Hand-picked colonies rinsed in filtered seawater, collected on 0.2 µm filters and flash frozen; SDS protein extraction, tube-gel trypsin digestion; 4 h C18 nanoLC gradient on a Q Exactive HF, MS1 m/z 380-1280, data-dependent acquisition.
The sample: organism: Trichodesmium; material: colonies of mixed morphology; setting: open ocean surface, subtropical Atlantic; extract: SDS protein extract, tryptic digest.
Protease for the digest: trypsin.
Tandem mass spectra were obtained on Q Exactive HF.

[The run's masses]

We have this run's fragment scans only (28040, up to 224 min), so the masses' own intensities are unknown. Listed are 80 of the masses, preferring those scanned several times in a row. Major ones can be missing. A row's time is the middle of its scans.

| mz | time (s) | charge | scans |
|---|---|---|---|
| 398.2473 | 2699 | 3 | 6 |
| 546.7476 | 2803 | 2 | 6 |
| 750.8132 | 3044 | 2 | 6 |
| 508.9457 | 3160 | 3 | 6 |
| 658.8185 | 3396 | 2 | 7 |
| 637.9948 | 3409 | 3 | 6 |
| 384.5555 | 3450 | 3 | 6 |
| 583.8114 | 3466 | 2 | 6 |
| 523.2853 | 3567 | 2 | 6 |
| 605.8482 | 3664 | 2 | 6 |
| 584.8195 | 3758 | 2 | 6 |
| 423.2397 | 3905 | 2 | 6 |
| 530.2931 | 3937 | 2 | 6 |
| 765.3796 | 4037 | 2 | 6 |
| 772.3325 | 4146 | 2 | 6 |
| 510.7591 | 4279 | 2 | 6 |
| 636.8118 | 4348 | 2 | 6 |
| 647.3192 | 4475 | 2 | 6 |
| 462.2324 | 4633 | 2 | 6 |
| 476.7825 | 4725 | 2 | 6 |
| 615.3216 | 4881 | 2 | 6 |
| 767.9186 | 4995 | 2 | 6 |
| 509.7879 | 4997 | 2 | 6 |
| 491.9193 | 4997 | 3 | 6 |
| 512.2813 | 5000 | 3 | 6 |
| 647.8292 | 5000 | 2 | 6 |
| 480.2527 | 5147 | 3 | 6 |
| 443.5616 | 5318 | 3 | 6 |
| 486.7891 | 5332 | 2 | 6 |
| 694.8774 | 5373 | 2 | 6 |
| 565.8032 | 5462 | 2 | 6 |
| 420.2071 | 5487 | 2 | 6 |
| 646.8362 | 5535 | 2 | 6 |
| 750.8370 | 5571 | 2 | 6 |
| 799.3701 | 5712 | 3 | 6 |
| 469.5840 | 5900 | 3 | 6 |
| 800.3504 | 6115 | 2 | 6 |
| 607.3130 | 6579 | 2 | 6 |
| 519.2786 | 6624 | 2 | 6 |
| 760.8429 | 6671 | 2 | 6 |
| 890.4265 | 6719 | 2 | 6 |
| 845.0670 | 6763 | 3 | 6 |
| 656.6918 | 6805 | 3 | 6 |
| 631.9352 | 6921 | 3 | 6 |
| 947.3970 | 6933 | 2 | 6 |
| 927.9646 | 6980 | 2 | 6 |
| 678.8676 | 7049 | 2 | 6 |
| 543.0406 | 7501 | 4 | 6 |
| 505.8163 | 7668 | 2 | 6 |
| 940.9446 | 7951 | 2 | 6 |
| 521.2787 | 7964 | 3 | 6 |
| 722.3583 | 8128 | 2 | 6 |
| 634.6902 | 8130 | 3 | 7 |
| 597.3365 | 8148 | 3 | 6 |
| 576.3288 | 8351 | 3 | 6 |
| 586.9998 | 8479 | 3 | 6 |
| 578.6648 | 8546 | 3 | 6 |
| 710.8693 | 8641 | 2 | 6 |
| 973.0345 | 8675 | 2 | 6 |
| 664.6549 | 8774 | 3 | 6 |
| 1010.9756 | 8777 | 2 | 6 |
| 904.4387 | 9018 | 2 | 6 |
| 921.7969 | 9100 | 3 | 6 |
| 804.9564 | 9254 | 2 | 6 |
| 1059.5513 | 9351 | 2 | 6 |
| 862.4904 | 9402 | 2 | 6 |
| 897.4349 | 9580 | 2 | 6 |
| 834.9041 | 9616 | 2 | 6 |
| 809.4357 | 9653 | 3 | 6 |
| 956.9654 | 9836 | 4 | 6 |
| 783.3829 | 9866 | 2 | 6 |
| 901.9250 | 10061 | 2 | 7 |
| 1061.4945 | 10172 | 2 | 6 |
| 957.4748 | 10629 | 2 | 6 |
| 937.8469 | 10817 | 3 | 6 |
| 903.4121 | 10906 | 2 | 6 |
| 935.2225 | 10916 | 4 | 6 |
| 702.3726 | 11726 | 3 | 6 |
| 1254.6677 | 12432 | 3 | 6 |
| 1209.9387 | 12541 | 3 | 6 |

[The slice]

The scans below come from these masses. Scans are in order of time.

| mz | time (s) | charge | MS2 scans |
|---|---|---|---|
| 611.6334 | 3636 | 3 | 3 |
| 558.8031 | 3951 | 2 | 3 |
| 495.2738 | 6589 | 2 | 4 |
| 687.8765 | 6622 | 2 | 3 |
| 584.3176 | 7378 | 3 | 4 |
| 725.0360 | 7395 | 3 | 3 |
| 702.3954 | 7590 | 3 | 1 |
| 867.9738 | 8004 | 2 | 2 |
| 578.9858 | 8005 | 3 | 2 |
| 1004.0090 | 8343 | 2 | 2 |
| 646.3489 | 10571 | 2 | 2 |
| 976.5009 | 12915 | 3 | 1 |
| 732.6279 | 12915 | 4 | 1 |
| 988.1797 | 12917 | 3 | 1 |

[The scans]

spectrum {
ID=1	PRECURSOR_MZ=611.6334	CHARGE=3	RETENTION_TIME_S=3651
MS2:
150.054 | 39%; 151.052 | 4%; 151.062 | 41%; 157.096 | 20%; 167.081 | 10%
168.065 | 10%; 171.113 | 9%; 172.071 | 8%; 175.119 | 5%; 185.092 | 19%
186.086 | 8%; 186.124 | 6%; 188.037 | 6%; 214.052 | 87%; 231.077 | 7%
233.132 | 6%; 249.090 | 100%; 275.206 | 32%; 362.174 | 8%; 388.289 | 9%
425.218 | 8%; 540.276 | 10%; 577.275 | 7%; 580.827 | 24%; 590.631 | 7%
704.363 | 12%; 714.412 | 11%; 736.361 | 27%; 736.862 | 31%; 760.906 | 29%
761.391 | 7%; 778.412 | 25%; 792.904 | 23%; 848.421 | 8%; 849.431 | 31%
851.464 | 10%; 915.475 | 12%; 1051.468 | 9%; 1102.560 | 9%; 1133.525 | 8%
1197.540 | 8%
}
Peak labels:
185.09: b_2-CH4SO
231.08: b_2-H2O
249.09: b_2
275.21: y_2
362.17: b_3
388.29: y_3
704.36: y_12-CH4SO++
714.41: y_6-CH4SO
736.36: y_12++
736.86: y_12++ isotope
760.91: y_13-CH4SO++
761.39: y_6-NH3
778.41: y_6
792.90: y_13++
915.48: y_7
Suggested sequence: TM(+15.99)IGQEELHNM(+15.99)EIKK 0.40

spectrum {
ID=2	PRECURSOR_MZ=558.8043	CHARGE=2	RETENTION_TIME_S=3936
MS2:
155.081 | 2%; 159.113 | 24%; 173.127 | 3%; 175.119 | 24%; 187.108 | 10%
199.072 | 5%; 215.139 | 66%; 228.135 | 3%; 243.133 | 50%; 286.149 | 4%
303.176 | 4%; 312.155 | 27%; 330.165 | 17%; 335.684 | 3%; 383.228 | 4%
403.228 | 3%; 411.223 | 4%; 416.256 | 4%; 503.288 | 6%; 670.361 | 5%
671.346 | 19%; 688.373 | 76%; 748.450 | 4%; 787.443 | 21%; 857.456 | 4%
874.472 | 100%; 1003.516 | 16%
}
Peak labels:
159.11: internal SV-CO
175.12: y_1
187.11: internal SV
215.14: a_2
228.14: internal VQ
243.13: b_2
286.15: y_2-NH3
303.18: y_2
312.16: b_3-H2O
330.17: b_3
335.68: y_6-H2O++
411.22: b_4-H2O
416.26: y_3
503.29: y_4
670.36: y_6-H2O
671.35: y_6-NH3
688.37: y_6
787.44: y_7
874.47: y_8
1003.52: y_9
Suggested sequence: LESVQGSLQR 0.50 / LESVQGSIQR 0.50

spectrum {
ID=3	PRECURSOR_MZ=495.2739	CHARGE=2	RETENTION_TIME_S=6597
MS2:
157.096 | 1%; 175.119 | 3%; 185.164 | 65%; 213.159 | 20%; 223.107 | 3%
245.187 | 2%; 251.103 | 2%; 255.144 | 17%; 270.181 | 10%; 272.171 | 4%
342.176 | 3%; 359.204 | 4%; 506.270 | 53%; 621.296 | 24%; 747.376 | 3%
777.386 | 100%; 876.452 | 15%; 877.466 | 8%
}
Peak labels:
157.10: internal VG
175.12: y_1
185.16: a_2
213.16: b_2
255.14: y_2-NH3
270.18: b_3
272.17: y_2
342.18: y_3-NH3
359.20: y_3
506.27: y_4
621.30: y_5
777.39: y_7
876.45: y_8
Suggested sequence: IVGVDFSPR 0.99

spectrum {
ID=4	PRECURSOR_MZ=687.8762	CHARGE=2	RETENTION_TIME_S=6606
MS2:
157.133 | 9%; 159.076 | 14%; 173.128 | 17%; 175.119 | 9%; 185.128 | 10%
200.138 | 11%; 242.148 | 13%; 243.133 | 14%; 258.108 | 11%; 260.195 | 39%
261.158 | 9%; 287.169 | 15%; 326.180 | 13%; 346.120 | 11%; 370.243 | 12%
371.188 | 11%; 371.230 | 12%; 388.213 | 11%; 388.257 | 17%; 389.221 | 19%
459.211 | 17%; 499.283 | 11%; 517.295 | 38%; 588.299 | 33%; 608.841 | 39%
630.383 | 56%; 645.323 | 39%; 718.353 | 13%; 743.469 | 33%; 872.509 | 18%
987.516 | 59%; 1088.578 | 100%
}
Peak labels:
159.08: b_2
200.14: internal AK
242.15: internal QL
243.13: internal EI
258.11: internal EQ
260.20: y_2
287.17: b_3
346.12: internal TDE
370.24: y_3-H2O
371.19: b_4-NH3
371.23: y_3-NH3
388.21: b_4
388.26: y_3
499.28: y_4-H2O
517.30: y_4
608.84: y_10++
630.38: y_5
743.47: y_6
872.51: y_7
987.52: b_9
1088.58: y_9
Suggested sequence: SAKTDEILEQLK 0.99

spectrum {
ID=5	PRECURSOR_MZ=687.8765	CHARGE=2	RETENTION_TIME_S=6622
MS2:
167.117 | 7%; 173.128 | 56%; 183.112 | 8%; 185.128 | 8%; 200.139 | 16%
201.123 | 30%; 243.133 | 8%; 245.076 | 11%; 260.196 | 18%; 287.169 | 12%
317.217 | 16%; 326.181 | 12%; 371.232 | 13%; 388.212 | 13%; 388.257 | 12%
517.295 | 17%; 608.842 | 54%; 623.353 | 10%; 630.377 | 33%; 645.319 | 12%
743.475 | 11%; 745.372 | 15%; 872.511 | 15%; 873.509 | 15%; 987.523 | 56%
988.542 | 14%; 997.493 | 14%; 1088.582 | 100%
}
Same precursor as scan 4 and at about the same time. Shared peaks include scan 4's y_2, y_3, y_4, y_5, y_6, y_7, y_9 and y_10++.
Peak labels:
200.14: internal AK
243.13: internal EI
245.08: internal DE
260.20: y_2
287.17: b_3
371.23: y_3-NH3
388.21: b_4
388.26: y_3
517.30: y_4
608.84: y_10++
630.38: y_5
743.48: y_6
745.37: b_7
872.51: y_7
873.51: y_7 isotope
987.52: y_8
1088.58: y_9
Suggested sequence: SAKTDEILEQLK 0.99

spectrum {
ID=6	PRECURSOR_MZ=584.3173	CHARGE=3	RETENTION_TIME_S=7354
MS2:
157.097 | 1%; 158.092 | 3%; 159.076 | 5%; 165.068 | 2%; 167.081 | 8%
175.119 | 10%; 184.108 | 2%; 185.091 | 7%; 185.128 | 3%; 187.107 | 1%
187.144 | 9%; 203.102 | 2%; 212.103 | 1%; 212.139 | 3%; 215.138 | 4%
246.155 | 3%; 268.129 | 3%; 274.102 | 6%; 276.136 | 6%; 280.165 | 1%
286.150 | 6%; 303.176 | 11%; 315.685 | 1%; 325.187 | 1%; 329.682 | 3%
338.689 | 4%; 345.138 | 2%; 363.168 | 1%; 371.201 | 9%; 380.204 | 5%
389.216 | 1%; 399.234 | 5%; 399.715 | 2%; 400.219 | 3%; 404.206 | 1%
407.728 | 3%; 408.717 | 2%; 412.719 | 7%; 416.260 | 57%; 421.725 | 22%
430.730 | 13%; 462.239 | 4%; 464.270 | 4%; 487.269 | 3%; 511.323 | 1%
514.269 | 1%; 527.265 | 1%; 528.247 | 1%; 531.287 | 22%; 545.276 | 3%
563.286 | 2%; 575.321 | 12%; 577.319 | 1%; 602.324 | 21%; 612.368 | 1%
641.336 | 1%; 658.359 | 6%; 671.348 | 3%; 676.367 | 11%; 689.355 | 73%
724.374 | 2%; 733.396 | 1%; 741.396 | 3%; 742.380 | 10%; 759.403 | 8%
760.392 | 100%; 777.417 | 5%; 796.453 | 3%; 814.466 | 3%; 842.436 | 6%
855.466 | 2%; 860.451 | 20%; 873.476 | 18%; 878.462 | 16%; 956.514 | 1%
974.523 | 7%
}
Peak labels:
159.08: internal AS
185.09: internal TT-H2O
185.13: internal IA
187.11: internal SV
187.14: internal LT-CO
203.10: internal TT
212.14: b_2-CH4SO
215.14: internal LT
246.16: y_2
274.10: internal SAD
276.14: b_2
286.15: y_3-NH3
303.18: y_3
329.68: b_6-H2O++
338.69: b_6++
345.14: internal ASAD
363.17: b_3
380.20: b_7-H2O++
389.22: b_7++
399.23: y_4-NH3
416.26: y_4
430.73: b_8-H2O++
462.24: b_4
487.27: b_9-H2O++
511.32: b_5-CH4SO
531.29: y_5
575.32: b_5
602.32: y_6
612.37: b_6-CH4SO
658.36: b_6-H2O
671.35: y_7-H2O
676.37: b_6
689.36: y_7
742.38: y_8-H2O
759.40: b_7-H2O
760.39: y_8
777.42: b_7
814.47: b_8-CH4SO
855.47: y_9-H2O
860.45: b_8-H2O
873.48: y_9
878.46: b_8
956.51: y_10-H2O
974.52: y_10
Suggested sequence: M(+15.99)KSVLTTTIASADLGGR(+14.02) 0.45

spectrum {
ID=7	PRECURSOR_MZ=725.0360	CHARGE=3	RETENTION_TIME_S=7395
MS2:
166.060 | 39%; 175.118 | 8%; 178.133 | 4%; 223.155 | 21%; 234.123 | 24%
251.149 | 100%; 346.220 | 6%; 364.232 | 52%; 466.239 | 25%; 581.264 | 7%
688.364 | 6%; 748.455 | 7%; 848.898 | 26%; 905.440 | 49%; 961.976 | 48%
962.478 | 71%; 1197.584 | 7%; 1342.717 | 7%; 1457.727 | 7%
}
Peak labels:
175.12: y_1
223.16: a_2
251.15: b_2
346.22: b_3-H2O
364.23: b_3
466.24: y_3
581.26: y_4
848.90: y_15++
905.44: y_16++
961.98: y_17++
962.48: y_17++ isotope
Suggested sequence: IHLLSGLGINSERSDN(+0.98)YQR 0.85

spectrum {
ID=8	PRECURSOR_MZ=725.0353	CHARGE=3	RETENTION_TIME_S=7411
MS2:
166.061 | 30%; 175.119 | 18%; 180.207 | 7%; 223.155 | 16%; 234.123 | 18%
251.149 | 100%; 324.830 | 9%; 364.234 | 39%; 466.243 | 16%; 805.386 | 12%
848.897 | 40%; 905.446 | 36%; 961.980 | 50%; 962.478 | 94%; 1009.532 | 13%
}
The same precursor as scan 7 and at about the same time. Recurring here: that scan's b_2, b_3, y_1, y_3, y_15++, y_16++ and y_17++.
Peak labels:
175.12: y_1
223.16: a_2
251.15: b_2
364.23: b_3
466.24: y_3
805.39: y_14++
848.90: y_15++
905.45: y_16++
961.98: y_17++
962.48: y_17++ isotope
Suggested sequence: IHLLSGLGINSERSDN(+0.98)YQR 0.65 / IHLLSGLGIN(+0.98)SERSDNYQR 0.15

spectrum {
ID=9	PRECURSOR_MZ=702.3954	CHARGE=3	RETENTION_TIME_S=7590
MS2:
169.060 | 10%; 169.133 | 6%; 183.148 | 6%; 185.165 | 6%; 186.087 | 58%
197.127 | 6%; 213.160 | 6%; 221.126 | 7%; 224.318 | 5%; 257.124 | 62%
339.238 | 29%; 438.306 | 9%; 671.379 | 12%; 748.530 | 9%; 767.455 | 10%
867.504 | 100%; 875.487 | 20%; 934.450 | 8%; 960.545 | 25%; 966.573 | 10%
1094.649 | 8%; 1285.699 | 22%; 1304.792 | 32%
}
Peak labels: -
Suggested sequence: not identified

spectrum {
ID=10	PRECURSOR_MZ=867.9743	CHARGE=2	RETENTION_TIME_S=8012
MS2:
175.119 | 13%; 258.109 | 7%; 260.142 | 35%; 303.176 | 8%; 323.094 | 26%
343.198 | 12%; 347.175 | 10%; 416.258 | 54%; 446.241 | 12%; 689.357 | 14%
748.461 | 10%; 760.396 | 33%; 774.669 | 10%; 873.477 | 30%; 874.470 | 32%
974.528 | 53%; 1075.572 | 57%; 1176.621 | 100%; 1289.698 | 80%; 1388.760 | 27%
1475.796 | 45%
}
Peak labels:
260.14: b_2
303.18: y_3
343.20: internal IASA
347.18: b_3
416.26: y_4
446.24: b_4
689.36: y_7
760.40: y_8
873.48: y_9
974.53: y_10
1075.57: y_11
1176.62: y_12
1289.70: y_13
1388.76: y_14
1475.80: y_15
Suggested sequence: MKSVLTTTIASADLGGR(+14.02) 0.45 / MKSVLTTTIASAD(+14.02)LGGR 0.25

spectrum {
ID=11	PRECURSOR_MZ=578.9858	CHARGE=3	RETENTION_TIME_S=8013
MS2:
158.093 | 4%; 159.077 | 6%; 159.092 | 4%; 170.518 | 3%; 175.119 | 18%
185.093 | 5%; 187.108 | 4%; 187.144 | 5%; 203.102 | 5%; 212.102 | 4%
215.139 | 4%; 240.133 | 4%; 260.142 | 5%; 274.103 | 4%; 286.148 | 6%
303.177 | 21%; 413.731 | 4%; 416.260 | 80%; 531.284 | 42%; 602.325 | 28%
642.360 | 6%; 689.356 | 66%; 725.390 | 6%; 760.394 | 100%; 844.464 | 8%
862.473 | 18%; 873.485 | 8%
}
Peak labels:
159.08: internal AS
185.09: internal TT-H2O
187.11: internal SV
187.14: internal LT-CO
203.10: internal TT
215.14: internal LT
260.14: b_2
274.10: internal SAD
286.15: y_3-NH3
303.18: y_3
416.26: y_4
531.28: y_5
602.33: y_6
642.36: b_6-H2O
689.36: y_7
760.39: y_8
844.46: b_8-H2O
862.47: b_8
873.49: y_9
Suggested sequence: MKSVLTTTIASADLGGR(+14.02) 0.80

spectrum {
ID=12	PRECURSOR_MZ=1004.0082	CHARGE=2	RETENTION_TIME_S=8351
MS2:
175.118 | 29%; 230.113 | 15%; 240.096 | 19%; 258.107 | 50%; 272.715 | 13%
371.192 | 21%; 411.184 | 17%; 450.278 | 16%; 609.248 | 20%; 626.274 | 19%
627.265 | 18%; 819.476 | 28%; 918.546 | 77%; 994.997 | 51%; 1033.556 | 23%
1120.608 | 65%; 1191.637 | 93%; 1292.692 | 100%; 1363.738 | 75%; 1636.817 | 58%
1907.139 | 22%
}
Peak labels:
175.12: y_1
230.11: a_2
240.10: b_2-H2O
258.11: b_2
371.19: b_3
411.18: b_4-NH3
450.28: y_3
626.27: b_6-H2O
627.27: b_6-NH3
819.48: y_7
918.55: y_8
995.00: prec-H2O++
1033.56: y_9
1120.61: y_10
1191.64: y_11
1292.69: y_12
1363.74: y_13
1636.82: y_16
Suggested sequence: QELGTDATASDVANLAFKR 0.99

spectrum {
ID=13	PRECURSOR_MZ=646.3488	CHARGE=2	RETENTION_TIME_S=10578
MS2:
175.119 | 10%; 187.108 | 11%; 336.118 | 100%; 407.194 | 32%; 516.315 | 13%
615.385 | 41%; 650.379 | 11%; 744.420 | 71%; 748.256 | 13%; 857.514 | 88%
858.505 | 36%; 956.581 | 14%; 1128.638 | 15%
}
Peak labels:
175.12: y_1
336.12: b_3
516.32: y_4
615.39: y_5
744.42: y_6
857.51: y_7
956.58: y_8
1128.64: y_10
Suggested sequence: YGDVLEVIVER 0.99

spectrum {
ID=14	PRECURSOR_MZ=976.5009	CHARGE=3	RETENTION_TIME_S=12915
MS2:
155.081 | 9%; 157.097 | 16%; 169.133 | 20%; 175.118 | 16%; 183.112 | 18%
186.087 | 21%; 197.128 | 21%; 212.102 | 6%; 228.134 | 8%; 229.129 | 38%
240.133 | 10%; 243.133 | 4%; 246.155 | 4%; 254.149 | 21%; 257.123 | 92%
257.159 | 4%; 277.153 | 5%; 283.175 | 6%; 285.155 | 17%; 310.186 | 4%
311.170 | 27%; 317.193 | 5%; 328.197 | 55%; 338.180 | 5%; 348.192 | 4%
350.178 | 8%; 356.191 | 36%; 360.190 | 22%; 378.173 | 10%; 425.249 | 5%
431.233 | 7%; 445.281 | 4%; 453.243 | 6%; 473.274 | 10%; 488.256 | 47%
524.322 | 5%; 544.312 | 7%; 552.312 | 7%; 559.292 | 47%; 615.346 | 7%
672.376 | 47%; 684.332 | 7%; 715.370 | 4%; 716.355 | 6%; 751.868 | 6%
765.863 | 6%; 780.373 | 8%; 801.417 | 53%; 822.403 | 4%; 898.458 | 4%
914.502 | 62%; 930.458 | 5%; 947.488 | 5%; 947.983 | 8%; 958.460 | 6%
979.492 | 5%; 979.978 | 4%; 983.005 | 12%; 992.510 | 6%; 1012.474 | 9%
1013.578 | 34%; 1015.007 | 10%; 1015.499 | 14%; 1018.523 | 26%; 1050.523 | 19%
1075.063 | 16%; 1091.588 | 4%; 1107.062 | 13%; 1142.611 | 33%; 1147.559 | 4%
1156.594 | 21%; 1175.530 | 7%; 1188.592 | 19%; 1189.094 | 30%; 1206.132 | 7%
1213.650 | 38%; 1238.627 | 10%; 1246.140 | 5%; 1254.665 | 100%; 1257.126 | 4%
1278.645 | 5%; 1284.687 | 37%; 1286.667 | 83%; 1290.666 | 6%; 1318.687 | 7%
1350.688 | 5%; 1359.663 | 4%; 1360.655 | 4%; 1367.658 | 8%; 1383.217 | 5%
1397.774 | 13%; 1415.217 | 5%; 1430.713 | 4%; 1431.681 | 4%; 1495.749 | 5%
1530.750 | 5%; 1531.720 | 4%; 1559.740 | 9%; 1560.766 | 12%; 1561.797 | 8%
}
Peak labels: -
Suggested sequence: no peptide assigned

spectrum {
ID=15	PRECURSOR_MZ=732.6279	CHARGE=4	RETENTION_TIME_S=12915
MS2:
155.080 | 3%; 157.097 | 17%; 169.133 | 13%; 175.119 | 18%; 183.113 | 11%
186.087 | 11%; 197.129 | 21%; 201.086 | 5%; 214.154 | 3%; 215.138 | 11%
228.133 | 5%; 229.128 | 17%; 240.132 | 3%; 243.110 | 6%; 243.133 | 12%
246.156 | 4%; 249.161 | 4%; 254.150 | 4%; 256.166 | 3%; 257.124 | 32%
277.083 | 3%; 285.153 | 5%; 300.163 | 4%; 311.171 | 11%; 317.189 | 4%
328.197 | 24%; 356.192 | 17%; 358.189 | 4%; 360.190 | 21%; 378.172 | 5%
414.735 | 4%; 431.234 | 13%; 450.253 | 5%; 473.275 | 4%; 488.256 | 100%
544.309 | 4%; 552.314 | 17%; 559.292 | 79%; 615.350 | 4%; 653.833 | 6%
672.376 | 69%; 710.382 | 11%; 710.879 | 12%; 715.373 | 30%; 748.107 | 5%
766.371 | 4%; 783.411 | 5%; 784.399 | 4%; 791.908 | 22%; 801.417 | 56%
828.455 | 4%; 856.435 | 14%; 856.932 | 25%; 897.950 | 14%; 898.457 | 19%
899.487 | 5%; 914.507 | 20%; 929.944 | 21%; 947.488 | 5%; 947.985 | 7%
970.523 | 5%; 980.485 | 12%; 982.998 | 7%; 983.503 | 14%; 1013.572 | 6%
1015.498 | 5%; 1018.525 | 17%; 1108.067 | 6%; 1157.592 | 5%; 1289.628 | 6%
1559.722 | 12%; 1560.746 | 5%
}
Peak labels:
157.10: b_2
169.13: internal PV-CO
175.12: y_1
186.09: internal NA
197.13: internal PV
215.14: internal LE-CO
228.13: b_3
229.13: y_2-NH3
243.11: internal AGN
243.13: internal LE
246.16: y_2
256.17: internal LAA
257.12: internal NAA
277.08: internal M(+15.99)E
285.15: b_4
300.16: y_3-NH3
317.19: y_3
328.20: a_5
356.19: b_5
360.19: internal PVY
431.23: y_4
473.28: internal PVYL
488.26: y_5
544.31: internal PVYLA
552.31: b_7
559.29: y_6
615.35: internal PVYLAA
653.83: y_13++
672.38: y_7
710.38: y_14++
710.88: y_14++ isotope
715.37: b_8
783.41: y_8-H2O
784.40: y_8-NH3
791.91: y_15++
801.42: y_8
828.46: b_9
856.44: y_16++
856.93: y_16++ isotope
897.95: y_17-CH4SO++
898.46: y_17-CH4SO++ isotope
899.49: b_10
914.51: y_9
929.94: y_17++
970.52: b_11
1013.57: y_10
1289.63: y_13-NH3
Suggested sequence: VGAGAPVYLAAVM(+15.99)EYLAAEVLELAGNAAR, carrying a sodium ion in place of a proton (+21.982 Da) at an undetermined site 0.90

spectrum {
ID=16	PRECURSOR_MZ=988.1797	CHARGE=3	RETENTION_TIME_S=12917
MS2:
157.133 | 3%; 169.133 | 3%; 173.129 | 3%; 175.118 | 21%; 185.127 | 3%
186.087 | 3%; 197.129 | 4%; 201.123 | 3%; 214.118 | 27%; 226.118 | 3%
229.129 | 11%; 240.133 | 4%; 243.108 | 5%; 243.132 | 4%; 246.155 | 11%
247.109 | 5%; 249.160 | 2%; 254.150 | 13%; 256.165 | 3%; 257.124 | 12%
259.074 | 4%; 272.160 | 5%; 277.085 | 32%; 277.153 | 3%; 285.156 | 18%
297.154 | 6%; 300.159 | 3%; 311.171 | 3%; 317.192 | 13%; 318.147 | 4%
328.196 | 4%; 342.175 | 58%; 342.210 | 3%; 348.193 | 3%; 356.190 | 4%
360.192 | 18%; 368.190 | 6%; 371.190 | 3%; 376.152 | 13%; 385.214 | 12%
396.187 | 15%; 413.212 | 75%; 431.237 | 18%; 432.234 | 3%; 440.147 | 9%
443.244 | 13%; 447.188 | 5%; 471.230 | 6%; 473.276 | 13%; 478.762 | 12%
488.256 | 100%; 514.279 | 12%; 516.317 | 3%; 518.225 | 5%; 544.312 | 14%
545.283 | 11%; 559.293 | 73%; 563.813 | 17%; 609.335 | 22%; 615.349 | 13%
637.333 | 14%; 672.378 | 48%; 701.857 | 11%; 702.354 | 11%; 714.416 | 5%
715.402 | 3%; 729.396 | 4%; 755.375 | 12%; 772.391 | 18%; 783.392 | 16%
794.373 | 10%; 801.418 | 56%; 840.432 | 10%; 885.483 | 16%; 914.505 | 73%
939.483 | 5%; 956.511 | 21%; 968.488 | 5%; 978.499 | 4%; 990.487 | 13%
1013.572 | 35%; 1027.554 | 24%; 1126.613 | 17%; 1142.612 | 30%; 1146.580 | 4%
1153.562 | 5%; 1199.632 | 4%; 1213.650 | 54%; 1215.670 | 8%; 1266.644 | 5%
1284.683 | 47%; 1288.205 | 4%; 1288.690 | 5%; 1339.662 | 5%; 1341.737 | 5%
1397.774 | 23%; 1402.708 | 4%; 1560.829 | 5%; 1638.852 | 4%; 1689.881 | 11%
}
Compared with scan 15, this peptide measures about 35.03 Da heavier. The peaks in common include scan 15's y_3, y_4, y_5, y_6, y_7, y_8, y_9 and y_10.
Peak labels:
157.13: internal LA-CO
169.13: internal PV-CO
175.12: y_1
185.13: internal LA
186.09: internal NA
197.13: internal PV
214.12: b_2
226.12: internal GAP
229.13: y_2-NH3
243.11: internal AGN
243.13: internal LE
246.16: y_2
247.11: internal VM(+15.99)
249.16: internal YL-CO
256.17: internal LAA
257.12: internal NAA
259.07: internal M(+15.99)E-H2O
277.09: internal M(+15.99)E
277.15: internal YL
285.16: b_3
297.15: internal AGAP
317.19: y_3
318.15: internal AVM(+15.99)
342.18: b_4
348.19: internal YLA
356.19: internal LAGN
360.19: internal PVY
371.19: internal AAEV
376.15: internal VM(+15.99)E
413.21: b_5
431.24: y_4
440.15: internal M(+15.99)EY
447.19: internal AVM(+15.99)E
471.23: y_5-NH3
473.28: internal PVYL
488.26: y_5
544.31: internal PVYLA
559.29: y_6
609.34: b_7
615.35: internal PVYLAA
672.38: y_7
772.39: b_8
801.42: y_8
885.48: b_9
914.51: y_9
956.51: b_10
968.49: y_18++
1013.57: y_10
1027.55: b_11
1126.61: b_12
1142.61: y_11
1213.65: y_12
1266.64: y_24-H2O++
1284.68: y_13
1397.77: y_14
1402.71: b_14
1560.83: y_15
1689.88: y_16
Suggested sequence: (+57.02)-VGAGAPVYLAAVM(+15.99)EYLAAEVLELAGNAAR 0.55

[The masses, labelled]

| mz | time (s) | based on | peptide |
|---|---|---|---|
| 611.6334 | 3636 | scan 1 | TM(+15.99)IGQEELHNM(+15.99)EIKK (only a guess) |
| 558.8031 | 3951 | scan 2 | LESVQGSLQR (I or L uncertain) |
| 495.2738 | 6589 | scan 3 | IVGVDFSPR |
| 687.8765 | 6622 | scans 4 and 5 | SAKTDEILEQLK |
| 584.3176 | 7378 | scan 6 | M(+15.99)KSVLTTTIASADLGGR(+14.02) (only a guess) |
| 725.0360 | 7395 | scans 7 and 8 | IHLLSGLGINSERSDN(+0.98)YQR |
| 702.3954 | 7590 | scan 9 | unlabelled |
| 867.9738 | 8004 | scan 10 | MKSVLTTTIASADLGGR(+14.02) (only a guess) |
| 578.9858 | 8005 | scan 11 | MKSVLTTTIASADLGGR(+14.02) (uncertain) |
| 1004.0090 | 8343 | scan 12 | QELGTDATASDVANLAFKR |
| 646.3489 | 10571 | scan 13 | YGDVLEVIVER |
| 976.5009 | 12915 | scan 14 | unlabelled |
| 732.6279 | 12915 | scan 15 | VGAGAPVYLAAVM(+15.99)EYLAAEVLELAGNAAR and a sodium ion in place of a proton (+21.982 Da), position not fixed by the fragments |
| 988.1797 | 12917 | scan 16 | (+57.02)-VGAGAPVYLAAVM(+15.99)EYLAAEVLELAGNAAR (uncertain) |